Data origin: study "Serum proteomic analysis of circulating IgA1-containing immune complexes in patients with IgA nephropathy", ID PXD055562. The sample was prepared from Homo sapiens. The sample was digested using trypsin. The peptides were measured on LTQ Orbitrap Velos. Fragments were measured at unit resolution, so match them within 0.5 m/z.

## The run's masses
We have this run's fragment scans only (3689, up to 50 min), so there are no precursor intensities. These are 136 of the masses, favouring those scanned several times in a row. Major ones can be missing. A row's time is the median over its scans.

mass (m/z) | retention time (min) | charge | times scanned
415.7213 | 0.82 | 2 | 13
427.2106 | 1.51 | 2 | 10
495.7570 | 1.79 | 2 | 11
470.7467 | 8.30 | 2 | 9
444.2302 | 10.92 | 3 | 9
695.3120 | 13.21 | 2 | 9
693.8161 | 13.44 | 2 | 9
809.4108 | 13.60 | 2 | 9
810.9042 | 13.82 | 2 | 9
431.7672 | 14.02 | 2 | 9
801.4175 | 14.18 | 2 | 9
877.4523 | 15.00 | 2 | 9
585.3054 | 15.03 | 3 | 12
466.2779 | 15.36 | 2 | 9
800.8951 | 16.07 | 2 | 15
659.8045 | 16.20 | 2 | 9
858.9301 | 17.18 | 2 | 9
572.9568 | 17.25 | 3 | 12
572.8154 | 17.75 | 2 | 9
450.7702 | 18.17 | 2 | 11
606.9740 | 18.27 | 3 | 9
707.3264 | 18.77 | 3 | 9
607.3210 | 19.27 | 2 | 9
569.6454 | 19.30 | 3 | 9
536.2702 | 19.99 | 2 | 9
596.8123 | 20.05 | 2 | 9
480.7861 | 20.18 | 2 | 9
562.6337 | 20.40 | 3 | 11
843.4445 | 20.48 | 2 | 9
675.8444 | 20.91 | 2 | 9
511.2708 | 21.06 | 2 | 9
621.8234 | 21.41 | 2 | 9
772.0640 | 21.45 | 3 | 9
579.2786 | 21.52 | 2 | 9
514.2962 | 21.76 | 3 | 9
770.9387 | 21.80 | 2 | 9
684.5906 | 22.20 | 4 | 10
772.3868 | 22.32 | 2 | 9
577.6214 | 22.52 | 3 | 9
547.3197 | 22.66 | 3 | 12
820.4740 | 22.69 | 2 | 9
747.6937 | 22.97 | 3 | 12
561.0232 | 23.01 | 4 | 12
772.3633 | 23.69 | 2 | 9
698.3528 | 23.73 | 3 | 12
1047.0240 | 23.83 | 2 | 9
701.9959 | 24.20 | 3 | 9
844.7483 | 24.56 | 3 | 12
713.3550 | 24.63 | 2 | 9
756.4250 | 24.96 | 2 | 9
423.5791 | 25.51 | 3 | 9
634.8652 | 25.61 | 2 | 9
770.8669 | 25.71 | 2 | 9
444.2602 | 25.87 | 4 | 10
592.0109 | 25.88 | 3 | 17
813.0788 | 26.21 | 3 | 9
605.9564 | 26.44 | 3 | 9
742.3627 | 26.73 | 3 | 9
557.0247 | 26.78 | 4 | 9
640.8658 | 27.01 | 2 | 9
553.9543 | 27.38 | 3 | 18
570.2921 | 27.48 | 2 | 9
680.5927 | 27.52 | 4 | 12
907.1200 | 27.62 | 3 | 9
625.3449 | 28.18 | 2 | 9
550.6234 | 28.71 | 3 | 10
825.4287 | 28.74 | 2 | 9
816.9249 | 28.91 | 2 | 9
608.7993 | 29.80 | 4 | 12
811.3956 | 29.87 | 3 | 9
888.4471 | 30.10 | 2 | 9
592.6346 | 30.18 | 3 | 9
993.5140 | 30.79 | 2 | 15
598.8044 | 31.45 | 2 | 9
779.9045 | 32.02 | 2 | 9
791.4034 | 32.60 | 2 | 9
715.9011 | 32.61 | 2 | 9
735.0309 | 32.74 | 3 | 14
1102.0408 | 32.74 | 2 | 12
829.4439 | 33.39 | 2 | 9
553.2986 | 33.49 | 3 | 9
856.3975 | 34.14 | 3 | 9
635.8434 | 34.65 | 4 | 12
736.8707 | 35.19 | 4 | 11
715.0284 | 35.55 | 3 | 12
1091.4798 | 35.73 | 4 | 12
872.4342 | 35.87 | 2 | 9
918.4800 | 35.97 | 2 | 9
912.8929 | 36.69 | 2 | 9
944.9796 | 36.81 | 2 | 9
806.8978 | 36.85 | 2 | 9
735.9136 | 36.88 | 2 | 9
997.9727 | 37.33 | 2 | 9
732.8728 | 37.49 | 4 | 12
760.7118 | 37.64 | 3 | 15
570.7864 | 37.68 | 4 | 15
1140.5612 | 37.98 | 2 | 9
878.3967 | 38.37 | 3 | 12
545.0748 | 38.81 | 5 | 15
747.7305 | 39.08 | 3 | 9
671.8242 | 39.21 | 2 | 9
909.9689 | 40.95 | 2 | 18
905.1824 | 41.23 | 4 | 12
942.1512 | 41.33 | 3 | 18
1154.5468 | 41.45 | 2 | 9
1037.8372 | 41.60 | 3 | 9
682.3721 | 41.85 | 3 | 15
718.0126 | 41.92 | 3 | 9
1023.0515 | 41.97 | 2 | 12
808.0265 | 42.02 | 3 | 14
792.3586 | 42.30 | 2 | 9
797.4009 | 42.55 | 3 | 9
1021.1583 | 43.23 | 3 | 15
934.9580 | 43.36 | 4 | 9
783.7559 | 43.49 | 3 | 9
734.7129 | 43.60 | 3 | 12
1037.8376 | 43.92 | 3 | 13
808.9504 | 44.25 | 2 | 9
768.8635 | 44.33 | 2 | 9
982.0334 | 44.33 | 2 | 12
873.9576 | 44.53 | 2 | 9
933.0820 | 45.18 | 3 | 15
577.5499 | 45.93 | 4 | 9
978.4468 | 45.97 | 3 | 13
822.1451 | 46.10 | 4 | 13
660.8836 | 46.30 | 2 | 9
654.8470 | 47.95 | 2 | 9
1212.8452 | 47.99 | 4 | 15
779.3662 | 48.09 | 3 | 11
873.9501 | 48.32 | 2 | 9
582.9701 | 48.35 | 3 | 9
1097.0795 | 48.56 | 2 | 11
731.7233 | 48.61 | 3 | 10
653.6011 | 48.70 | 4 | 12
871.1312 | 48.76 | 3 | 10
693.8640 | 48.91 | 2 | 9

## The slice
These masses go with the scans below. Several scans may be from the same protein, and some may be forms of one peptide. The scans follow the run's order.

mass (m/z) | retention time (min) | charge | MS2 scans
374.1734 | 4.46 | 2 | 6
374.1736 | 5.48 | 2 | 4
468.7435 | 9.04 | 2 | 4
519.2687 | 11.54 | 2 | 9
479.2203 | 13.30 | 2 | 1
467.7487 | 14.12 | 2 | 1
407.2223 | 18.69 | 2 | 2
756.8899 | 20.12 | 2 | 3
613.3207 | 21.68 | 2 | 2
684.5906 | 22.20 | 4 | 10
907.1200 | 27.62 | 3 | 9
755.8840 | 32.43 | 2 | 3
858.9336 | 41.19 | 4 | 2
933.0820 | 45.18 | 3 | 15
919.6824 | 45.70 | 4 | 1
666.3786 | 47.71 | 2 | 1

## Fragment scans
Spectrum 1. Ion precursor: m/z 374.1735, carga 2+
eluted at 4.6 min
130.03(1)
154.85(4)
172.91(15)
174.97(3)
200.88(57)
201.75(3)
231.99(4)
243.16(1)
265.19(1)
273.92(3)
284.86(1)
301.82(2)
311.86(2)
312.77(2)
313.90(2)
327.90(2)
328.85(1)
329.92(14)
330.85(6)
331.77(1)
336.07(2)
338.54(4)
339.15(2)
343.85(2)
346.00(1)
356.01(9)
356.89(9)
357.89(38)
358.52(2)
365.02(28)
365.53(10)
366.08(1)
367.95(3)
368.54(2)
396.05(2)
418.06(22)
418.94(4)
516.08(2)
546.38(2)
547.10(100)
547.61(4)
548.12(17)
Hits:
* AESGGGGGR, probable
Peak assignments:
130.03(1) "?"
154.85(4) "?"
172.91(15) "a2"
174.97(3) "y1"
200.88(57) "b2"
201.75(3) "?"
231.99(4) "y2"
243.16(1) "?"
265.19(1) "?"
273.92(3) "y7^2"
284.86(1) "?"
301.82(2) "?"
311.86(2) "?"
312.77(2) "?"
313.90(2) "?"
327.90(2) "?"
328.85(1) "?"
329.92(14) "?"
330.85(6) "?"
331.77(1) "?"
336.07(2) "?"
338.54(4) "y8^2"
339.15(2) "?"
343.85(2) "?"
346.00(1) "?"
356.01(9) "?"
356.89(9) "?"
357.89(38) "?"
358.52(2) "?"
365.02(28) "precursor-H2O^2"
365.53(10) "?"
366.08(1) "?"
367.95(3) "?"
368.54(2) "?"
396.05(2) "?"
418.06(22) "?"
418.94(4) "?"
516.08(2) "b7"
546.38(2) "?"
547.10(100) "y7"
547.61(4) "?"
548.12(17) "?"

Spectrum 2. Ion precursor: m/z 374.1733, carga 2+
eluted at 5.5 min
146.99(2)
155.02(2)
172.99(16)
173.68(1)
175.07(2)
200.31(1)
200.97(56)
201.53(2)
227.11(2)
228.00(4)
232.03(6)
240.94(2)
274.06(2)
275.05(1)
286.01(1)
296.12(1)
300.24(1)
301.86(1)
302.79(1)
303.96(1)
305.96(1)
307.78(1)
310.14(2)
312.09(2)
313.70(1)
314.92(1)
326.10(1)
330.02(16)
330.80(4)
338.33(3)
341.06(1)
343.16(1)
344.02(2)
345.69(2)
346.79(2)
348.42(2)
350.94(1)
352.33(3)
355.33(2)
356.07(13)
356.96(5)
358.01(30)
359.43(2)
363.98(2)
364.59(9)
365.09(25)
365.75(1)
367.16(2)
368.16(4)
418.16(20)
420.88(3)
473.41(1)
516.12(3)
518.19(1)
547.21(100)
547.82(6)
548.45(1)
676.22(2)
Same precursor as scan 1. Shared peaks include that scan's b2, b7, y2, y7 and y7^2.
Hits:
* AESGGGGGR, probable
Peak assignments:
146.99(2) "?"
155.02(2) "?"
172.99(16) "a2"
173.68(1) "?"
175.07(2) "?"
200.31(1) "?"
200.97(56) "b2"
201.53(2) "?"
227.11(2) "?"
228.00(4) "?"
232.03(6) "y2"
240.94(2) "?"
274.06(2) "y7^2"
275.05(1) "?"
286.01(1) "?"
296.12(1) "?"
300.24(1) "?"
301.86(1) "?"
302.79(1) "?"
303.96(1) "?"
305.96(1) "?"
307.78(1) "?"
310.14(2) "?"
312.09(2) "?"
313.70(1) "?"
314.92(1) "?"
326.10(1) "?"
330.02(16) "y8-H2O^2 or y8-NH3^2"
330.80(4) "?"
338.33(3) "?"
341.06(1) "?"
343.16(1) "?"
344.02(2) "?"
345.69(2) "?"
346.79(2) "?"
348.42(2) "?"
350.94(1) "?"
352.33(3) "?"
355.33(2) "?"
356.07(13) "?"
356.96(5) "?"
358.01(30) "?"
359.43(2) "?"
363.98(2) "?"
364.59(9) "?"
365.09(25) "precursor-H2O^2"
365.75(1) "?"
367.16(2) "?"
368.16(4) "?"
418.16(20) "?"
420.88(3) "?"
473.41(1) "?"
516.12(3) "b7"
518.19(1) "?"
547.21(100) "y7"
547.82(6) "?"
548.45(1) "?"
676.22(2) "?"

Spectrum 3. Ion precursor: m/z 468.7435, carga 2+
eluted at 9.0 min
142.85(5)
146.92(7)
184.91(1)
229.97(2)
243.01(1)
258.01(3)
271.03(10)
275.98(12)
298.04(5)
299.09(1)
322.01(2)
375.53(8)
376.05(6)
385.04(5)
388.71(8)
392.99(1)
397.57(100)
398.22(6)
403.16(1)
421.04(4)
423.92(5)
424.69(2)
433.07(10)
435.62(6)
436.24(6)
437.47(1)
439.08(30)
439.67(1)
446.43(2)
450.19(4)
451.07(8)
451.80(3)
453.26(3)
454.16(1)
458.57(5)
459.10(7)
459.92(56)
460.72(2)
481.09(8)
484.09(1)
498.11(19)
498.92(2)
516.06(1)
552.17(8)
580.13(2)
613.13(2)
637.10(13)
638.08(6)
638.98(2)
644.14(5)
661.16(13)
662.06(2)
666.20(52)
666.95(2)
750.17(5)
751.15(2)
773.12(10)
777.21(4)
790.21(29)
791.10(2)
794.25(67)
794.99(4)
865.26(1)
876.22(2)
Hits:
* AAQNLYEK, confident
Peak assignments:
142.85(5) "b2"
146.92(7) "y1"
184.91(1) "?"
229.97(2) "?"
243.01(1) "?"
258.01(3) "y2-H2O"
271.03(10) "b3"
275.98(12) "y2"
298.04(5) "?"
299.09(1) "?"
322.01(2) "?"
375.53(8) "?"
376.05(6) "?"
385.04(5) "b4"
388.71(8) "?"
392.99(1) "?"
397.57(100) "y6^2"
398.22(6) "?"
403.16(1) "?"
421.04(4) "y3-H2O"
423.92(5) "?"
424.69(2) "?"
433.07(10) "y7^2"
435.62(6) "?"
436.24(6) "?"
437.47(1) "?"
439.08(30) "y3"
439.67(1) "?"
446.43(2) "?"
450.19(4) "?"
451.07(8) "?"
451.80(3) "?"
453.26(3) "?"
454.16(1) "?"
458.57(5) "?"
459.10(7) "?"
459.92(56) "precursor-H2O^2"
460.72(2) "?"
481.09(8) "b5-NH3"
484.09(1) "?"
498.11(19) "b5"
498.92(2) "b5+i"
516.06(1) "?"
552.17(8) "y4"
580.13(2) "?"
613.13(2) "?"
637.10(13) "?"
638.08(6) "?"
638.98(2) "?"
644.14(5) "b6-NH3"
661.16(13) "b6"
662.06(2) "b6+i"
666.20(52) "y5"
666.95(2) "?"
750.17(5) "?"
751.15(2) "?"
773.12(10) "b7-NH3"
777.21(4) "y6-NH3"
790.21(29) "b7"
791.10(2) "b7+i"
794.25(67) "y6"
794.99(4) "?"
865.26(1) "?"
876.22(2) "?"

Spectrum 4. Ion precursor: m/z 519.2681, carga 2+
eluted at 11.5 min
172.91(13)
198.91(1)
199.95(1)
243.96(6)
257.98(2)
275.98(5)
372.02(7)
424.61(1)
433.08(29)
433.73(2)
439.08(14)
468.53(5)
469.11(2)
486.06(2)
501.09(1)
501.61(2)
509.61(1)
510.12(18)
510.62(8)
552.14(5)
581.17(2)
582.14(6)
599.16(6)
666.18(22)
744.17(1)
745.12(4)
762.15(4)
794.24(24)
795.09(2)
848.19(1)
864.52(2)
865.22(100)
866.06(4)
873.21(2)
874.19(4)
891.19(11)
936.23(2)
Against scan 3, the neutral mass is about 101.05 Da heavier. Shared peaks include scan 3's y2, y3, y4, y5, y6 and y7^2. Shifted by that mass: scan 3's b2 to 243.96 (b3 here), b3 to 372.02 (b4 here), b4 to 486.06 (b5 here), b5 to 599.16 (b6 here), b6 to 762.15 (b7 here).
Hits:
* TAAQNLYEK, confident
Peak assignments:
172.91(13) "b2"
198.91(1) "?"
199.95(1) "?"
243.96(6) "b3"
257.98(2) "?"
275.98(5) "y2"
372.02(7) "b4"
424.61(1) "?"
433.08(29) "y7^2"
433.73(2) "?"
439.08(14) "y3"
468.53(5) "y8^2"
469.11(2) "?"
486.06(2) "b5"
501.09(1) "?"
501.61(2) "?"
509.61(1) "?"
510.12(18) "precursor-H2O^2"
510.62(8) "?"
552.14(5) "y4"
581.17(2) "b6-H2O"
582.14(6) "b6-NH3"
599.16(6) "b6"
666.18(22) "y5"
744.17(1) "b7-H2O"
745.12(4) "b7-NH3"
762.15(4) "b7"
794.24(24) "y6"
795.09(2) "y6+i"
848.19(1) "?"
864.52(2) "?"
865.22(100) "y7"
866.06(4) "y7+i"
873.21(2) "b8-H2O"
874.19(4) "b8-NH3"
891.19(11) "b8"
936.23(2) "y8"

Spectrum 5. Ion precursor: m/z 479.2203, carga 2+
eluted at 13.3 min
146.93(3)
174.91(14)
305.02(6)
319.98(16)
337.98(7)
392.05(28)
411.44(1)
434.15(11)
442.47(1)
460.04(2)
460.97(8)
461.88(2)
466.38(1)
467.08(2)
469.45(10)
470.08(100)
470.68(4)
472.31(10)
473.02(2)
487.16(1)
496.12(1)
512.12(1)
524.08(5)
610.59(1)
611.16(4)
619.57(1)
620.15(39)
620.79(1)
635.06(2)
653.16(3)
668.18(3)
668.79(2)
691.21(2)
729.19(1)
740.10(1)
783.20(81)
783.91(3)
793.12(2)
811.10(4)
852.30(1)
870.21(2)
Hits:
* SSYWESAK, confident
Peak assignments:
146.93(3) "?"
174.91(14) "b2"
305.02(6) "y3"
319.98(16) "b3-H2O"
337.98(7) "b3"
392.05(28) "y6^2"
411.44(1) "?"
434.15(11) "y4"
442.47(1) "?"
460.04(2) "?"
460.97(8) "?"
461.88(2) "?"
466.38(1) "?"
467.08(2) "?"
469.45(10) "?"
470.08(100) "precursor-H2O^2"
470.68(4) "?"
472.31(10) "?"
473.02(2) "?"
487.16(1) "?"
496.12(1) "?"
512.12(1) "?"
524.08(5) "b4"
610.59(1) "?"
611.16(4) "?"
619.57(1) "?"
620.15(39) "y5"
620.79(1) "?"
635.06(2) "b5-H2O"
653.16(3) "b5"
668.18(3) "?"
668.79(2) "?"
691.21(2) "?"
729.19(1) "?"
740.10(1) "b6"
783.20(81) "y6"
783.91(3) "?"
793.12(2) "?"
811.10(4) "b7"
852.30(1) "?"
870.21(2) "y7"

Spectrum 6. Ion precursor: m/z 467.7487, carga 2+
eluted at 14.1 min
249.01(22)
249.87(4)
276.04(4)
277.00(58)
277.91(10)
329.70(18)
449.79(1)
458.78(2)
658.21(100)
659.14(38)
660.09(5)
Hits:
* YLPAVDEK, likely
Peak assignments:
249.01(22) "a2"
249.87(4) "?"
276.04(4) "y2"
277.00(58) "b2"
277.91(10) "?"
329.70(18) "y6^2"
449.79(1) "?"
458.78(2) "?"
658.21(100) "y6"
659.14(38) "?"
660.09(5) "?"

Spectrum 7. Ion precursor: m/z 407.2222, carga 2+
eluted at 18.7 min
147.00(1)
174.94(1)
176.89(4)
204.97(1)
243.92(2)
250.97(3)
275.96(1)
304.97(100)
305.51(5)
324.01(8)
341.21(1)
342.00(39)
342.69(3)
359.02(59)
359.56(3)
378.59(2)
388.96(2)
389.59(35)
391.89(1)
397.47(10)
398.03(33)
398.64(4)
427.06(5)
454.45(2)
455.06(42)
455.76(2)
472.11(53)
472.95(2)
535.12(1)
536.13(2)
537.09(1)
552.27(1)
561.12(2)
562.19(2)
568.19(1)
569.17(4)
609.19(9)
Hits:
* RSNPPSR, possible
* ETEIPPK, unlikely
Another sequence also explains some of the peaks.
Peak assignments (best match):
147.00(1) "?"
174.94(1) "?"
176.89(4) "?"
204.97(1) "?"
243.92(2) "?"
250.97(3) "?"
275.96(1) "?"
304.97(100) "?"
305.51(5) "?"
324.01(8) "?"
341.21(1) "?"
342.00(39) "?"
342.69(3) "?"
359.02(59) "y3"
359.56(3) "?"
378.59(2) "?"
388.96(2) "?"
389.59(35) "?"
391.89(1) "?"
397.47(10) "?"
398.03(33) "precursor-H2O^2"
398.64(4) "?"
427.06(5) "a4"
454.45(2) "?"
455.06(42) "b4"
455.76(2) "?"
472.11(53) "?"
472.95(2) "?"
535.12(1) "?"
536.13(2) "?"
537.09(1) "?"
552.27(1) "?"
561.12(2) "?"
562.19(2) "?"
568.19(1) "?"
569.17(4) "?"
609.19(9) "?"

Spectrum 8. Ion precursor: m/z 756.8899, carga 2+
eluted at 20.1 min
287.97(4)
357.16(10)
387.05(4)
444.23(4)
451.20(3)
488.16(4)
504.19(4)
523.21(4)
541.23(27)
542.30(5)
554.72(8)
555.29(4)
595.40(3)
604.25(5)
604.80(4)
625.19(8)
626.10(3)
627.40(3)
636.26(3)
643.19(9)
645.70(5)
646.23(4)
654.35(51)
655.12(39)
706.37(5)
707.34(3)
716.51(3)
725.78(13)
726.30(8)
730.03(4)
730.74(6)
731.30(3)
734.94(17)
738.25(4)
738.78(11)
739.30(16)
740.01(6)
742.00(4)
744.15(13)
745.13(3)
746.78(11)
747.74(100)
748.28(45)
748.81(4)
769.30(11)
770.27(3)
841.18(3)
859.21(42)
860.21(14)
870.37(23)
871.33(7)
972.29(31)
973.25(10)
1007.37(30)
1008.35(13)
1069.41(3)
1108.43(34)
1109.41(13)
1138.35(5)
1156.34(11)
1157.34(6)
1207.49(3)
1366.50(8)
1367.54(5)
Hits:
* TCTVTHTDLPSPLK, confident
Peak assignments:
287.97(4) "b3-H2O"
357.16(10) "y3"
387.05(4) "b4-H2O"
444.23(4) "y4"
451.20(3) "?"
488.16(4) "b5-H2O"
504.19(4) "y9^2"
523.21(4) "y5-H2O"
541.23(27) "y5"
542.30(5) "y5+i"
554.72(8) "y10^2"
555.29(4) "?"
595.40(3) "?"
604.25(5) "y11^2"
604.80(4) "?"
625.19(8) "b6-H2O"
626.10(3) "?"
627.40(3) "?"
636.26(3) "y6-H2O"
643.19(9) "b6"
645.70(5) "?"
646.23(4) "?"
654.35(51) "y6"
655.12(39) "?"
706.37(5) "y13^2"
707.34(3) "?"
716.51(3) "?"
725.78(13) "?"
726.30(8) "b7-H2O"
730.03(4) "?"
730.74(6) "?"
731.30(3) "?"
734.94(17) "?"
738.25(4) "?"
738.78(11) "?"
739.30(16) "?"
740.01(6) "?"
742.00(4) "?"
744.15(13) "b7"
745.13(3) "b7+i"
746.78(11) "?"
747.74(100) "precursor-H2O^2"
748.28(45) "?"
748.81(4) "?"
769.30(11) "y7"
770.27(3) "y7+i"
841.18(3) "b8-H2O"
859.21(42) "b8"
860.21(14) "b8+i"
870.37(23) "y8"
871.33(7) "y8+i"
972.29(31) "b9"
973.25(10) "b9+i"
1007.37(30) "y9"
1008.35(13) "y9+i"
1069.41(3) "b10"
1108.43(34) "y10"
1109.41(13) "y10+i"
1138.35(5) "b11-H2O"
1156.34(11) "b11"
1157.34(6) "b11+i"
1207.49(3) "y11"
1366.50(8) "b13"
1367.54(5) "b13+i"

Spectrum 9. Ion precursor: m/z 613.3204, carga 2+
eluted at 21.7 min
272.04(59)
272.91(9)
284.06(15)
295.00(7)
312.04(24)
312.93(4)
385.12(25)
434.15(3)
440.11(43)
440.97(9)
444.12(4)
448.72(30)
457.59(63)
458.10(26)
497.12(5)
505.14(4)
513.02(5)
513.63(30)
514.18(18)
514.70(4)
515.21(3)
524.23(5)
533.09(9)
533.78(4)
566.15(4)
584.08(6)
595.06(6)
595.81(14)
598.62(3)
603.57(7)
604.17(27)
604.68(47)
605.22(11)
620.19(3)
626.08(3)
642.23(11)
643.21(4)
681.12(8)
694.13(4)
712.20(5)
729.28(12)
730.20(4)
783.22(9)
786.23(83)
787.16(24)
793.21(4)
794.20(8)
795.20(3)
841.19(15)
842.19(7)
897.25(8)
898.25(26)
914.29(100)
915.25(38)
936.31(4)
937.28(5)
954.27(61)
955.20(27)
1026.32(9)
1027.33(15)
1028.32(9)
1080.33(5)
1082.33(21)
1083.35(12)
Hits:
* AAGASPAEKGGGPR, possible
Peak assignments:
272.04(59) "y2"
272.91(9) "?"
284.06(15) "?"
295.00(7) "?"
312.04(24) "y3-NH3"
312.93(4) "?"
385.12(25) "?"
434.15(3) "?"
440.11(43) "?"
440.97(9) "?"
444.12(4) "?"
448.72(30) "?"
457.59(63) "?"
458.10(26) "?"
497.12(5) "?"
505.14(4) "?"
513.02(5) "?"
513.63(30) "y11^2"
514.18(18) "?"
514.70(4) "?"
515.21(3) "?"
524.23(5) "?"
533.09(9) "?"
533.78(4) "?"
566.15(4) "?"
584.08(6) "?"
595.06(6) "?"
595.81(14) "?"
598.62(3) "?"
603.57(7) "?"
604.17(27) "precursor-H2O^2"
604.68(47) "?"
605.22(11) "?"
620.19(3) "?"
626.08(3) "?"
642.23(11) "?"
643.21(4) "?"
681.12(8) "?"
694.13(4) "?"
712.20(5) "?"
729.28(12) "?"
730.20(4) "?"
783.22(9) "b9"
786.23(83) "?"
787.16(24) "?"
793.21(4) "?"
794.20(8) "?"
795.20(3) "?"
841.19(15) "?"
842.19(7) "?"
897.25(8) "b11"
898.25(26) "?"
914.29(100) "?"
915.25(38) "?"
936.31(4) "b12-H2O"
937.28(5) "?"
954.27(61) "b12"
955.20(27) "?"
1026.32(9) "y11"
1027.33(15) "?"
1028.32(9) "?"
1080.33(5) "?"
1082.33(21) "?"
1083.35(12) "?"

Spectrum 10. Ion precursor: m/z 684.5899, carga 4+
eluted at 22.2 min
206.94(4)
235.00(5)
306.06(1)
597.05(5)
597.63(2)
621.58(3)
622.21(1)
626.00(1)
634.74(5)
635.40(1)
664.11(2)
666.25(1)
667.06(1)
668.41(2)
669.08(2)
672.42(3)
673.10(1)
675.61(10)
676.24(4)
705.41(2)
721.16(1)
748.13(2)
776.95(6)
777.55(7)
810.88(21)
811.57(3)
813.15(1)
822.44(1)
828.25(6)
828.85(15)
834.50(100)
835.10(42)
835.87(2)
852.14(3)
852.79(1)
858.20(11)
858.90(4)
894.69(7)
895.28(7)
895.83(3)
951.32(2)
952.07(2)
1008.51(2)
Hits:
* YAATSQVLLPSKDVM[+15.9949]QGTDEHVVCK, probable
Peak assignments:
206.94(4) "?"
235.00(5) "b2"
306.06(1) "?"
597.05(5) "y16^3"
597.63(2) "?"
621.58(3) "?"
622.21(1) "?"
626.00(1) "?"
634.74(5) "y17^3"
635.40(1) "?"
664.11(2) "?"
666.25(1) "?"
667.06(1) "?"
668.41(2) "?"
669.08(2) "?"
672.42(3) "?"
673.10(1) "?"
675.61(10) "?"
676.24(4) "?"
705.41(2) "y19^3"
721.16(1) "?"
748.13(2) "y20^3"
776.95(6) "?"
777.55(7) "?"
810.88(21) "b15^2 or y22^3"
811.57(3) "?"
813.15(1) "?"
822.44(1) "?"
828.25(6) "?"
828.85(15) "y23-H2O^3 or y23-NH3^3"
834.50(100) "b8"
835.10(42) "?"
835.87(2) "?"
852.14(3) "?"
852.79(1) "?"
858.20(11) "?"
858.90(4) "?"
894.69(7) "?"
895.28(7) "?"
895.83(3) "?"
951.32(2) "?"
952.07(2) "?"
1008.51(2) "?"

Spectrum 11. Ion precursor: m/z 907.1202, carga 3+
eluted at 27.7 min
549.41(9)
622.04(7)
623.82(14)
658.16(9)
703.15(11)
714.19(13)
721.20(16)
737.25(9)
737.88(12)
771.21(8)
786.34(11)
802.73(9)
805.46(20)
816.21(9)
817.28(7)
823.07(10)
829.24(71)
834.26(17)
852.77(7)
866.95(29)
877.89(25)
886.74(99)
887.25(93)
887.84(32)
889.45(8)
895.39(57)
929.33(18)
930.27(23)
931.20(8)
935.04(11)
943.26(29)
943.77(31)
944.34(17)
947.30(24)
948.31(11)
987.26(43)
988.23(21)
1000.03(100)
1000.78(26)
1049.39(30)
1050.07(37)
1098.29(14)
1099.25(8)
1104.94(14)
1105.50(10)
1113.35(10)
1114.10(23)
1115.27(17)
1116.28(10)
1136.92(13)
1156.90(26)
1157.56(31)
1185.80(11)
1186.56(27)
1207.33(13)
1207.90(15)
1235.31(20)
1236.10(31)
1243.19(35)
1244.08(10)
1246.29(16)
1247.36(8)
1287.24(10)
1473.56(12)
Hits:
* YAATSQVLLPSKDVMQGTDEHVVCK, confident
Peak assignments:
549.41(9) "?"
622.04(7) "b6"
623.82(14) "?"
658.16(9) "?"
703.15(11) "b7-H2O"
714.19(13) "y6"
721.20(16) "b7"
737.25(9) "b14^2"
737.88(12) "?"
771.21(8) "?"
786.34(11) "?"
802.73(9) "b15^2"
805.46(20) "y22^3"
816.21(9) "b8-H2O"
817.28(7) "?"
823.07(10) "?"
829.24(71) "y7"
834.26(17) "b8"
852.77(7) "?"
866.95(29) "b16^2"
877.89(25) "?"
886.74(99) "y16^2"
887.25(93) "?"
887.84(32) "?"
889.45(8) "?"
895.39(57) "b17^2"
929.33(18) "b9-H2O"
930.27(23) "y8"
931.20(8) "y8+i"
935.04(11) "?"
943.26(29) "?"
943.77(31) "y17^2"
944.34(17) "?"
947.30(24) "b9"
948.31(11) "b9+i"
987.26(43) "y9"
988.23(21) "y9+i"
1000.03(100) "y18^2"
1000.78(26) "?"
1049.39(30) "y19^2"
1050.07(37) "?"
1098.29(14) "y10-NH3"
1099.25(8) "y10-NH3+i"
1104.94(14) "?"
1105.50(10) "?"
1113.35(10) "y20^2 or b11-H2O"
1114.10(23) "?"
1115.27(17) "?"
1116.28(10) "?"
1136.92(13) "b21^2"
1156.90(26) "?"
1157.56(31) "y21^2"
1185.80(11) "b22^2"
1186.56(27) "?"
1207.33(13) "?"
1207.90(15) "y22^2"
1235.31(20) "?"
1236.10(31) "b23^2"
1243.19(35) "y23^2"
1244.08(10) "?"
1246.29(16) "y11"
1247.36(8) "y11+i"
1287.24(10) "b24^2"
1473.56(12) "b14"

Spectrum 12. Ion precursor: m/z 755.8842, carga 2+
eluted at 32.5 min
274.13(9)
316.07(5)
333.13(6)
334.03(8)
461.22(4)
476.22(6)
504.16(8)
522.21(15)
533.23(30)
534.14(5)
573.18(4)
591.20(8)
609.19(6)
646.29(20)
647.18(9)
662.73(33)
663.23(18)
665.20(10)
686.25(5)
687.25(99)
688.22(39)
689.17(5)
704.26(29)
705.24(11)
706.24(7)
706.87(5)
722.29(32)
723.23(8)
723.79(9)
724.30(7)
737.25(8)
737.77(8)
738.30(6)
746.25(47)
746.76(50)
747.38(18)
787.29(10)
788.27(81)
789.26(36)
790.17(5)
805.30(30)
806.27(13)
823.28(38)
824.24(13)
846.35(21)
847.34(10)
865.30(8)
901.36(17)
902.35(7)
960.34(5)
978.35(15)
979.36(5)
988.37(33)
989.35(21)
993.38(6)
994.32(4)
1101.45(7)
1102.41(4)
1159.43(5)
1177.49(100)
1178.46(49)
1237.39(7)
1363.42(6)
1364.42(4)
Hits:
* VSM[+15.9949]PSFSILGSDVR, confident
Peak assignments:
274.13(9) "y2"
316.07(5) "b3-H2O"
333.13(6) "?"
334.03(8) "b3"
461.22(4) "?"
476.22(6) "y4"
504.16(8) "?"
522.21(15) "?"
533.23(30) "y5"
534.14(5) "y5+i"
573.18(4) "?"
591.20(8) "?"
609.19(6) "?"
646.29(20) "y6"
647.18(9) "?"
662.73(33) "y12^2"
663.23(18) "?"
665.20(10) "b6"
686.25(5) "?"
687.25(99) "?"
688.22(39) "?"
689.17(5) "?"
704.26(29) "?"
705.24(11) "?"
706.24(7) "?"
706.87(5) "?"
722.29(32) "?"
723.23(8) "?"
723.79(9) "?"
724.30(7) "?"
737.25(8) "?"
737.77(8) "?"
738.30(6) "?"
746.25(47) "?"
746.76(50) "precursor-H2O^2"
747.38(18) "?"
787.29(10) "?"
788.27(81) "?"
789.26(36) "?"
790.17(5) "?"
805.30(30) "?"
806.27(13) "?"
823.28(38) "?"
824.24(13) "?"
846.35(21) "y8"
847.34(10) "?"
865.30(8) "b8"
901.36(17) "?"
902.35(7) "?"
960.34(5) "b9-H2O"
978.35(15) "b9"
979.36(5) "b9+i"
988.37(33) "?"
989.35(21) "?"
993.38(6) "y9"
994.32(4) "y9+i"
1101.45(7) "?"
1102.41(4) "?"
1159.43(5) "y11-H2O"
1177.49(100) "y11"
1178.46(49) "y11+i"
1237.39(7) "b12"
1363.42(6) "?"
1364.42(4) "?"

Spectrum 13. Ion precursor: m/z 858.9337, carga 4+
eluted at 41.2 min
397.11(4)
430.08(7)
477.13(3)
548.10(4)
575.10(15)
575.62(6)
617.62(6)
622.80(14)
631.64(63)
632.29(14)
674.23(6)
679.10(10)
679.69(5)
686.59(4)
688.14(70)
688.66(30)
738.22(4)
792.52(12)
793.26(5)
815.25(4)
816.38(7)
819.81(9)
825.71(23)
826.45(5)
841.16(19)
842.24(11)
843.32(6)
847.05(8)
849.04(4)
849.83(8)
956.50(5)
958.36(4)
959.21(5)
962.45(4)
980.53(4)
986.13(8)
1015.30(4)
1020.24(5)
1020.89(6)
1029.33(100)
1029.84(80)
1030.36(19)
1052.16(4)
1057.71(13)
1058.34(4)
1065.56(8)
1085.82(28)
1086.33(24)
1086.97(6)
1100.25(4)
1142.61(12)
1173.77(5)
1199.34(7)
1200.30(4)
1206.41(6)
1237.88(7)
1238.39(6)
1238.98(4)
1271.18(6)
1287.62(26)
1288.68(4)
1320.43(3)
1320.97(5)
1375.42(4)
Hits:
* HTTCNHVVEQLLPTSAWGTHYVVPTLASQSR, confident
Peak assignments:
397.11(4) "?"
430.08(7) "?"
477.13(3) "y4"
548.10(4) "?"
575.10(15) "b10^2"
575.62(6) "?"
617.62(6) "?"
622.80(14) "?"
631.64(63) "b11^2"
632.29(14) "?"
674.23(6) "?"
679.10(10) "?"
679.69(5) "?"
686.59(4) "?"
688.14(70) "b12^2"
688.66(30) "?"
738.22(4) "?"
792.52(12) "?"
793.26(5) "b7"
815.25(4) "?"
816.38(7) "?"
819.81(9) "?"
825.71(23) "b22^3"
826.45(5) "?"
841.16(19) "?"
842.24(11) "?"
843.32(6) "?"
847.05(8) "?"
849.04(4) "?"
849.83(8) "?"
956.50(5) "?"
958.36(4) "?"
959.21(5) "?"
962.45(4) "?"
980.53(4) "?"
986.13(8) "?"
1015.30(4) "?"
1020.24(5) "?"
1020.89(6) "?"
1029.33(100) "y19^2"
1029.84(80) "?"
1030.36(19) "?"
1052.16(4) "?"
1057.71(13) "y10"
1058.34(4) "?"
1065.56(8) "?"
1085.82(28) "y20^2"
1086.33(24) "?"
1086.97(6) "?"
1100.25(4) "?"
1142.61(12) "y21^2"
1173.77(5) "?"
1199.34(7) "?"
1200.30(4) "?"
1206.41(6) "?"
1237.88(7) "?"
1238.39(6) "b22^2"
1238.98(4) "?"
1271.18(6) "y23^2"
1287.62(26) "b23^2"
1288.68(4) "?"
1320.43(3) "?"
1320.97(5) "y24^2"
1375.42(4) "?"

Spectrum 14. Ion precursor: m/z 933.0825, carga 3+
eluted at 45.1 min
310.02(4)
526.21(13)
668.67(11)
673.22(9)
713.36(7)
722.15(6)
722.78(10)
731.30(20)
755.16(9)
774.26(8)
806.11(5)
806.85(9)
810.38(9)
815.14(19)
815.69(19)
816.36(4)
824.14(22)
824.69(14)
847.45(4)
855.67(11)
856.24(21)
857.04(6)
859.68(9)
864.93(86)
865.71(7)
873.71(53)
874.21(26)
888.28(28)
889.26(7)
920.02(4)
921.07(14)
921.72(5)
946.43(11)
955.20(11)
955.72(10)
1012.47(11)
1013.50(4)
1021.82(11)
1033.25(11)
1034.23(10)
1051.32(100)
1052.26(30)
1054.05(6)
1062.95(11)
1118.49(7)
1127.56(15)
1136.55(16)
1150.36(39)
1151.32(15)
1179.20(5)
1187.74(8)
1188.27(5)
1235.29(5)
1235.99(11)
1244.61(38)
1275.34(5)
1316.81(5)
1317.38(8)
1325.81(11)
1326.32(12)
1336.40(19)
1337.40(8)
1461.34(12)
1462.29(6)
Hits:
* SHSTQTLTCNSDGEWVYNTFCIYK, confident
Peak assignments:
310.02(4) "y2"
526.21(13) "y4 or y8^2"
668.67(11) "y10^2"
673.22(9) "y5"
713.36(7) "?"
722.15(6) "b14-H2O^2"
722.78(10) "?"
731.30(20) "b14^2"
755.16(9) "b7"
774.26(8) "y6"
806.11(5) "?"
806.85(9) "?"
810.38(9) "y13-H2O^2"
815.14(19) "b15-H2O^2"
815.69(19) "?"
816.36(4) "?"
824.14(22) "b15^2"
824.69(14) "?"
847.45(4) "?"
855.67(11) "?"
856.24(21) "b8"
857.04(6) "?"
859.68(9) "?"
864.93(86) "b16-H2O^2"
865.71(7) "?"
873.71(53) "b16^2"
874.21(26) "?"
888.28(28) "y7"
889.26(7) "y7+i"
920.02(4) "y15^2"
921.07(14) "?"
921.72(5) "?"
946.43(11) "b17-H2O^2"
955.20(11) "b17^2"
955.72(10) "?"
1012.47(11) "b18^2"
1013.50(4) "?"
1021.82(11) "y17^2"
1033.25(11) "y8-H2O"
1034.23(10) "?"
1051.32(100) "y8"
1052.26(30) "y8+i"
1054.05(6) "?"
1062.95(11) "b19^2"
1118.49(7) "?"
1127.56(15) "b20-H2O^2"
1136.55(16) "b20^2"
1150.36(39) "y9"
1151.32(15) "y9+i"
1179.20(5) "?"
1187.74(8) "b21^2"
1188.27(5) "?"
1235.29(5) "?"
1235.99(11) "?"
1244.61(38) "b22^2"
1275.34(5) "b12"
1316.81(5) "b23-H2O^2"
1317.38(8) "?"
1325.81(11) "?"
1326.32(12) "b23^2"
1336.40(19) "y10"
1337.40(8) "y10+i"
1461.34(12) "b14"
1462.29(6) "b14+i"

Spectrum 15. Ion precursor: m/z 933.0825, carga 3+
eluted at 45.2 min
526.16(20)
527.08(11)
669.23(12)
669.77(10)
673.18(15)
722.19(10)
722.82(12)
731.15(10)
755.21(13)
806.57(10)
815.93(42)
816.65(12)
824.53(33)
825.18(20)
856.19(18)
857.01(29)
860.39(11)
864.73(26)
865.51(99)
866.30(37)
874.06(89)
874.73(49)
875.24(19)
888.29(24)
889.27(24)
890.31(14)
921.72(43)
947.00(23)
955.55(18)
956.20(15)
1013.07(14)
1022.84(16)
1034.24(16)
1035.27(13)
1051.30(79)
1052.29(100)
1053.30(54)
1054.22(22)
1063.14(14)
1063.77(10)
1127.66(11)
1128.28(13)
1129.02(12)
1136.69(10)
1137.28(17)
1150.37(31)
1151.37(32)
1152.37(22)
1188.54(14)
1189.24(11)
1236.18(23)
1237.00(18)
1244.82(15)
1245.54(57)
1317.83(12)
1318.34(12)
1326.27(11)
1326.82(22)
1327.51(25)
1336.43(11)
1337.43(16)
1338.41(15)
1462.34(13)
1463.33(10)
The same precursor as scan 14 and at about the same time. Shared peaks include that scan's b20^2, b22^2, b23^2, y5, y7, y8, y9 and y10.
Hits:
* SHSTQTLTCNSDGEWVYNTFCIYK, probable
Peak assignments:
526.16(20) "y4"
527.08(11) "?"
669.23(12) "?"
669.77(10) "?"
673.18(15) "y5"
722.19(10) "b14-H2O^2"
722.82(12) "?"
731.15(10) "b14^2"
755.21(13) "b7"
806.57(10) "?"
815.93(42) "?"
816.65(12) "?"
824.53(33) "b15^2"
825.18(20) "?"
856.19(18) "b8"
857.01(29) "?"
860.39(11) "?"
864.73(26) "?"
865.51(99) "?"
866.30(37) "?"
874.06(89) "b16^2"
874.73(49) "?"
875.24(19) "?"
888.29(24) "y7"
889.27(24) "?"
890.31(14) "?"
921.72(43) "?"
947.00(23) "?"
955.55(18) "b17^2"
956.20(15) "?"
1013.07(14) "?"
1022.84(16) "?"
1034.24(16) "?"
1035.27(13) "?"
1051.30(79) "y8"
1052.29(100) "?"
1053.30(54) "?"
1054.22(22) "?"
1063.14(14) "b19^2"
1063.77(10) "?"
1127.66(11) "?"
1128.28(13) "?"
1129.02(12) "y19^2"
1136.69(10) "b20^2"
1137.28(17) "?"
1150.37(31) "y9"
1151.37(32) "?"
1152.37(22) "?"
1188.54(14) "?"
1189.24(11) "?"
1236.18(23) "?"
1237.00(18) "?"
1244.82(15) "b22^2"
1245.54(57) "?"
1317.83(12) "?"
1318.34(12) "?"
1326.27(11) "b23^2"
1326.82(22) "?"
1327.51(25) "?"
1336.43(11) "y10"
1337.43(16) "?"
1338.41(15) "?"
1462.34(13) "?"
1463.33(10) "?"

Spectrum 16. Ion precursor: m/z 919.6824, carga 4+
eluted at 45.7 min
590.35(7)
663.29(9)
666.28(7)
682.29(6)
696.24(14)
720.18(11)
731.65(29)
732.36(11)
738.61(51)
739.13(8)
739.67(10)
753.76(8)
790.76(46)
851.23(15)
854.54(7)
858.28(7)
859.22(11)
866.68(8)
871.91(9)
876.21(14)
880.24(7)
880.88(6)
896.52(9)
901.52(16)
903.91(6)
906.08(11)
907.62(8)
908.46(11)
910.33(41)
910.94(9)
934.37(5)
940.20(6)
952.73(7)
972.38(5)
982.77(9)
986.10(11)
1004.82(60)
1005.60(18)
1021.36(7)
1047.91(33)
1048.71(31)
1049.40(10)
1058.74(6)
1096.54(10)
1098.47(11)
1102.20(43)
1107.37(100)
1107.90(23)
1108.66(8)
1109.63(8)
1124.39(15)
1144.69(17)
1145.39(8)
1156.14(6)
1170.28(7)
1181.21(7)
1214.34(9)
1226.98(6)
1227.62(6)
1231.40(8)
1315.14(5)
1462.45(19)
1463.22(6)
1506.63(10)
Hits:
* LEQYEGPGFCGPLAPGTGGPFTTCHAHVPPESFFK, probable
Peak assignments:
590.35(7) "?"
663.29(9) "b5"
666.28(7) "?"
682.29(6) "?"
696.24(14) "?"
720.18(11) "b6"
731.65(29) "?"
732.36(11) "?"
738.61(51) "y21^3"
739.13(8) "?"
739.67(10) "?"
753.76(8) "?"
790.76(46) "?"
851.23(15) "y7"
854.54(7) "?"
858.28(7) "?"
859.22(11) "b17^2"
866.68(8) "?"
871.91(9) "?"
876.21(14) "?"
880.24(7) "?"
880.88(6) "?"
896.52(9) "?"
901.52(16) "?"
903.91(6) "?"
906.08(11) "?"
907.62(8) "?"
908.46(11) "?"
910.33(41) "?"
910.94(9) "?"
934.37(5) "?"
940.20(6) "?"
952.73(7) "?"
972.38(5) "?"
982.77(9) "?"
986.10(11) "y29^3"
1004.82(60) "?"
1005.60(18) "?"
1021.36(7) "b9"
1047.91(33) "?"
1048.71(31) "?"
1049.40(10) "?"
1058.74(6) "y20^2"
1096.54(10) "?"
1098.47(11) "y21-H2O^2"
1102.20(43) "?"
1107.37(100) "y21^2"
1107.90(23) "?"
1108.66(8) "?"
1109.63(8) "?"
1124.39(15) "b10"
1144.69(17) "?"
1145.39(8) "?"
1156.14(6) "?"
1170.28(7) "?"
1181.21(7) "b11"
1214.34(9) "?"
1226.98(6) "?"
1227.62(6) "?"
1231.40(8) "?"
1315.14(5) "?"
1462.45(19) "b14"
1463.22(6) "?"
1506.63(10) "?"

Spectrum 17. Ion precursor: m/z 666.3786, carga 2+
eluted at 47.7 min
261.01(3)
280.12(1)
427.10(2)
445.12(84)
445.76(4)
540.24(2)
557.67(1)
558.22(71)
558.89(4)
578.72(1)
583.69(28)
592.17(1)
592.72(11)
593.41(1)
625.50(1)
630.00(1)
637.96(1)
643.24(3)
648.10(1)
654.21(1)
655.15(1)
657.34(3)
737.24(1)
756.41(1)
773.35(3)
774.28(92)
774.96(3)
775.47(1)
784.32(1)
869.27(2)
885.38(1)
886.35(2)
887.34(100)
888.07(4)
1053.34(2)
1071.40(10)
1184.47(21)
Hits:
* VPSYTLILPSLE, confident
Peak assignments:
261.01(3) "y2"
280.12(1) "?"
427.10(2) "y4-H2O"
445.12(84) "y4"
445.76(4) "?"
540.24(2) "y5-H2O"
557.67(1) "?"
558.22(71) "y5"
558.89(4) "?"
578.72(1) "?"
583.69(28) "?"
592.17(1) "?"
592.72(11) "?"
593.41(1) "?"
625.50(1) "?"
630.00(1) "?"
637.96(1) "?"
643.24(3) "b6-H2O"
648.10(1) "?"
654.21(1) "?"
655.15(1) "?"
657.34(3) "precursor-H2O^2"
737.24(1) "?"
756.41(1) "?"
773.35(3) "?"
774.28(92) "b7"
774.96(3) "?"
775.47(1) "?"
784.32(1) "?"
869.27(2) "?"
885.38(1) "?"
886.35(2) "?"
887.34(100) "b8"
888.07(4) "?"
1053.34(2) "b10-H2O"
1071.40(10) "b10"
1184.47(21) "b11"

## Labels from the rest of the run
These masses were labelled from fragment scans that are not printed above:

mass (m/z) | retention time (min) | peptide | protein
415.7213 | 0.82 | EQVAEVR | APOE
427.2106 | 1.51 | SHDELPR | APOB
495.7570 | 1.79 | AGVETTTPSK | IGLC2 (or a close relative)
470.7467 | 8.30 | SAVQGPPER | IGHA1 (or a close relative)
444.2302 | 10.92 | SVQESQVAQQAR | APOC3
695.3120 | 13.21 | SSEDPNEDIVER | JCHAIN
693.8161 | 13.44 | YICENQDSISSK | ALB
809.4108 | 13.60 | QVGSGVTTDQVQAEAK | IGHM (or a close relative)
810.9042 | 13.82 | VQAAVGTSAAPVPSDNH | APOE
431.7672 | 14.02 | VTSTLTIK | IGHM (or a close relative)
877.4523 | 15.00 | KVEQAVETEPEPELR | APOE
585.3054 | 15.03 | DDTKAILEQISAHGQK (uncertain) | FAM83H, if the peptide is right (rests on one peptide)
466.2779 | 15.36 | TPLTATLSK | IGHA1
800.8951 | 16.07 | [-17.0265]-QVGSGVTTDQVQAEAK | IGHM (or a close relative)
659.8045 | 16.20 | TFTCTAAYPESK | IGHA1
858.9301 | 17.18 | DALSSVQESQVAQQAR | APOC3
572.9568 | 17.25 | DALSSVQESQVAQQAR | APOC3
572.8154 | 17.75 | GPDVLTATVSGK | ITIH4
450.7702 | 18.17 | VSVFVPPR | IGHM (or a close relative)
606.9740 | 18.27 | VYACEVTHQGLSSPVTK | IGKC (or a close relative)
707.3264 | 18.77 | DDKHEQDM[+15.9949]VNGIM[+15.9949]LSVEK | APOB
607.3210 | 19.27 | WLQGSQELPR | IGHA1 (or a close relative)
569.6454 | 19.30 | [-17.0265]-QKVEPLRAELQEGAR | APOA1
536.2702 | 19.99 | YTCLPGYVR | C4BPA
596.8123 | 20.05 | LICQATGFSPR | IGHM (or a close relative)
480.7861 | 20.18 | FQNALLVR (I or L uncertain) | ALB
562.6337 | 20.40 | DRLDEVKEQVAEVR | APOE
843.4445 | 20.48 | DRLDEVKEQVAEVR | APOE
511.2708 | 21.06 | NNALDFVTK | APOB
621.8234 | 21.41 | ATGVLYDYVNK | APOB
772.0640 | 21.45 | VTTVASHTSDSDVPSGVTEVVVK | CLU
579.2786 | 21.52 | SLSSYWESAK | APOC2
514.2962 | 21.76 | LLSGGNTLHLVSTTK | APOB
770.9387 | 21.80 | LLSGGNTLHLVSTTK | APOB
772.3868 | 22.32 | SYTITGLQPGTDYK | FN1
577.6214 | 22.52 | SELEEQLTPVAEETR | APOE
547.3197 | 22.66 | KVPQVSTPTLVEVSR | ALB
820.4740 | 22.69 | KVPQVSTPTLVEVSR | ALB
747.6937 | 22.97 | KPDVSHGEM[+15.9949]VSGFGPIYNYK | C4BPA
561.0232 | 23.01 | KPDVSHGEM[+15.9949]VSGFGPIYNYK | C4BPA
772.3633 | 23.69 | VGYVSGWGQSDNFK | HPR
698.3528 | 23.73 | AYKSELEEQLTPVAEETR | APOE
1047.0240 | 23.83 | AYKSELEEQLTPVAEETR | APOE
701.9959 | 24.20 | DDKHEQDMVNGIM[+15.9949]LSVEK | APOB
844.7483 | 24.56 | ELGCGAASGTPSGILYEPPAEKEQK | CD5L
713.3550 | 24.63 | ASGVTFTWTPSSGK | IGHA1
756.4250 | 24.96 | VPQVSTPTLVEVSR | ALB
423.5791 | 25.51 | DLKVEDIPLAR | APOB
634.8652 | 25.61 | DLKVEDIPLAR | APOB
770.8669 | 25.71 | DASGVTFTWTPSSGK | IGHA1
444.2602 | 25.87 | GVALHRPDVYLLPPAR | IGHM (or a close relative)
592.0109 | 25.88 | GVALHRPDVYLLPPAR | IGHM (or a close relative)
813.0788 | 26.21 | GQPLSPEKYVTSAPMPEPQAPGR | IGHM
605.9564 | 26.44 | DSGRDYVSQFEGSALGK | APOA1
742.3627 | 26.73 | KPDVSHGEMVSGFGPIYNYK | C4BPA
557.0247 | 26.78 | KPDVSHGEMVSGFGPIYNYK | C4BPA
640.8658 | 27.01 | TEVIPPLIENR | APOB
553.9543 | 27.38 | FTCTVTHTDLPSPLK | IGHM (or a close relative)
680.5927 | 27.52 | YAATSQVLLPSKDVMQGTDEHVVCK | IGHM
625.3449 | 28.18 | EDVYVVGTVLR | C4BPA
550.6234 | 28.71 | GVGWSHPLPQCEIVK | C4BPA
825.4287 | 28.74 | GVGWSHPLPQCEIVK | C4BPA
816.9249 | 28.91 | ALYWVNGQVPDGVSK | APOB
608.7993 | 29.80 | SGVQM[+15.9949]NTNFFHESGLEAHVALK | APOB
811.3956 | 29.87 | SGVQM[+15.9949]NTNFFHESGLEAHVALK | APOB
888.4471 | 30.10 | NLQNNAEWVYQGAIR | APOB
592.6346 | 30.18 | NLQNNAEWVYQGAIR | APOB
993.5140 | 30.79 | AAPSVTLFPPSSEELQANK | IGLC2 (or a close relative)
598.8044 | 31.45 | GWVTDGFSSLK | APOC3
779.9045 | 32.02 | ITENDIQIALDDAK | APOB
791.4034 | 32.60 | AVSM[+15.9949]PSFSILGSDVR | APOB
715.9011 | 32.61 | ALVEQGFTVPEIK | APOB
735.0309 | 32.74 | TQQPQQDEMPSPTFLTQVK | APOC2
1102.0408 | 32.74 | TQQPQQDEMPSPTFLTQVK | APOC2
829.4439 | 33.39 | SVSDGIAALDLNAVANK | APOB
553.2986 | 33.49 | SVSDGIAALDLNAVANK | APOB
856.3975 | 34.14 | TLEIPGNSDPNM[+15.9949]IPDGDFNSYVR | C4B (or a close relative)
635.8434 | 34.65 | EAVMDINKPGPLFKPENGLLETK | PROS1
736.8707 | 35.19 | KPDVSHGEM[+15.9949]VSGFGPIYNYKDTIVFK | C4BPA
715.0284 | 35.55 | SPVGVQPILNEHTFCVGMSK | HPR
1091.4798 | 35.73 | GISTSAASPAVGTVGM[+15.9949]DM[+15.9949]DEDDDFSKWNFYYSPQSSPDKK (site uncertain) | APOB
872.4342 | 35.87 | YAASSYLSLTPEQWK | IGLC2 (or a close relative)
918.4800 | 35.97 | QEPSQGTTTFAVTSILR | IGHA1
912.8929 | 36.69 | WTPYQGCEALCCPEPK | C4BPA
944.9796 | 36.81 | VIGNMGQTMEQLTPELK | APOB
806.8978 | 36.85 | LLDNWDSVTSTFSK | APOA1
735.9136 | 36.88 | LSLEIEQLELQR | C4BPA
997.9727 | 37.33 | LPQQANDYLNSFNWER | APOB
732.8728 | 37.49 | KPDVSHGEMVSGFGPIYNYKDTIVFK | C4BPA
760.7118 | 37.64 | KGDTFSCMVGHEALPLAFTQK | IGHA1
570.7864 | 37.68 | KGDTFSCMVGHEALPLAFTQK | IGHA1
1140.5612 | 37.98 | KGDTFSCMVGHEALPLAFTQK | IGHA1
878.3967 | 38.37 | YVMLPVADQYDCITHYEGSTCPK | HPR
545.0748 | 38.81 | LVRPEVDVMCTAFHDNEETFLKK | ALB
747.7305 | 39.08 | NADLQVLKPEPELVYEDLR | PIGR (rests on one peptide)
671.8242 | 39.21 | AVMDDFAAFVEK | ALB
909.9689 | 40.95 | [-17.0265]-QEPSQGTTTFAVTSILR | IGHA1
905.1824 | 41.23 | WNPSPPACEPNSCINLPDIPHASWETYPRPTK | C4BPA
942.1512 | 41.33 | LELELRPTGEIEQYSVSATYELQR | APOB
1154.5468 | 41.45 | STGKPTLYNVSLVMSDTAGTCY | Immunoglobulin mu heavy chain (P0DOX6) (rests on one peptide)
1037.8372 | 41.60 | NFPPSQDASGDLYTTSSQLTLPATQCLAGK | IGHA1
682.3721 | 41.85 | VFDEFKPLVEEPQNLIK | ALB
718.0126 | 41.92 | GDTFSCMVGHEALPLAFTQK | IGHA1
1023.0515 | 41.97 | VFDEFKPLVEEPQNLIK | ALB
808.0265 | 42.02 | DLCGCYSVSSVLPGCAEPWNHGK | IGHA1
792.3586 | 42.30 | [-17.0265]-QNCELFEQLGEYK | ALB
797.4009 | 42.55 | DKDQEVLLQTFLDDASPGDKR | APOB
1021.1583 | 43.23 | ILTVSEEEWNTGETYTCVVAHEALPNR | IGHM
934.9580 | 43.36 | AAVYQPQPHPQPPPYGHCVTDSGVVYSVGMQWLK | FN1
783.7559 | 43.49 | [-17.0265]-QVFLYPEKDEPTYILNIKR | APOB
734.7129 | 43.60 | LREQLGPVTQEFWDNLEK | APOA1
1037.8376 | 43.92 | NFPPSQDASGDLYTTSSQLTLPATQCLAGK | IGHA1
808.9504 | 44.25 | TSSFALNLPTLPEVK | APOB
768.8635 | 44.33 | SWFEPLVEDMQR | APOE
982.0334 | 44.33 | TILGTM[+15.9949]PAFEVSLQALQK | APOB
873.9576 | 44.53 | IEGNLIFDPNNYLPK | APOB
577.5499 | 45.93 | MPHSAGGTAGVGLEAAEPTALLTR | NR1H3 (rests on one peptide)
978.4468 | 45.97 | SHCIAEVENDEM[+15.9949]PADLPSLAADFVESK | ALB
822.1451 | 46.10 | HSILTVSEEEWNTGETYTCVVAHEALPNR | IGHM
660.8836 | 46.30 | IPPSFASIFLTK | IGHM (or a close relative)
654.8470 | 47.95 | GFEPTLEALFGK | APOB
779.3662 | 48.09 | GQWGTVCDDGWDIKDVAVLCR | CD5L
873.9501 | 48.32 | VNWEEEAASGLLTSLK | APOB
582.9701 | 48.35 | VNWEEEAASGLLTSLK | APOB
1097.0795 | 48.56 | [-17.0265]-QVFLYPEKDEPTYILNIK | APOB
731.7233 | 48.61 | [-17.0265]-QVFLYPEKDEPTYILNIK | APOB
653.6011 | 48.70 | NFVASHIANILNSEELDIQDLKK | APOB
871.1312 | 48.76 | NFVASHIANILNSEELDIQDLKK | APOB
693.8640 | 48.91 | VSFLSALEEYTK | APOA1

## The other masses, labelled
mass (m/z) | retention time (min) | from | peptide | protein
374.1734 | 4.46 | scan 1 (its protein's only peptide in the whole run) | AESGGGGGR | VAX2 (rests on one peptide)
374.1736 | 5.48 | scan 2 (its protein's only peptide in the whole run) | AESGGGGGR | VAX2 (rests on one peptide)
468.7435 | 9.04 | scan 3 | AAQNLYEK | APOC2
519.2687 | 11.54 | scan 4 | TAAQNLYEK | APOC2
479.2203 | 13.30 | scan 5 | SSYWESAK | APOC2
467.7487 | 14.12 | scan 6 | YLPAVDEK (uncertain) | APOC2, if the peptide is right
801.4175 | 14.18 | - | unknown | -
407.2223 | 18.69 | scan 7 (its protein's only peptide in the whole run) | RSNPPSR (uncertain) | GJB1, if the peptide is right (rests on one peptide)
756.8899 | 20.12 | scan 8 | TCTVTHTDLPSPLK | IGHM (or a close relative)
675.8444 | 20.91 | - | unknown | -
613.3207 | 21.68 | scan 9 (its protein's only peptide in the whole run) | AAGASPAEKGGGPR (only a guess) | OTUD7A, if the peptide is right (rests on one peptide)
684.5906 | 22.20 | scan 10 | YAATSQVLLPSKDVM[+15.9949]QGTDEHVVCK | IGHM
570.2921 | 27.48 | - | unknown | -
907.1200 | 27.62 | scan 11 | YAATSQVLLPSKDVMQGTDEHVVCK | IGHM
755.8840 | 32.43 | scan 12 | VSM[+15.9949]PSFSILGSDVR | APOB
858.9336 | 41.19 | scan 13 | HTTCNHVVEQLLPTSAWGTHYVVPTLASQSR | FCGBP
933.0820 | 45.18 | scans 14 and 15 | SHSTQTLTCNSDGEWVYNTFCIYK | C4BPA
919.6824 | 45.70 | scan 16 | LEQYEGPGFCGPLAPGTGGPFTTCHAHVPPESFFK | FCGBP
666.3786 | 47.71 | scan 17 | VPSYTLILPSLE | APOB
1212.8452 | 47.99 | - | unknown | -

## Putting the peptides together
- Scans 3, 4 and 5: 3 peptides of Apolipoprotein C-II (APOC2, P02655). These scans cover residues 45-61 of its 101 residues. Scan 6 may belong here too.
- Scans 8, 10 and 11: 2 peptides of Immunoglobulin heavy constant mu (IGHM, P01871). These scans cover residues 65-89 and 302-315 of its 474 residues. 1 of the peptides could also come from a close relative.
- Scans 12 and 17: 2 peptides of Apolipoprotein B-100 (APOB, P04114). These scans cover residues 3278-3303 of its 4563 residues.
- Scans 13 and 16: 2 peptides of IgGFc-binding protein (FCGBP, Q9Y6R7). These scans cover residues 232-262 and 1869-1903 of its 5405 residues.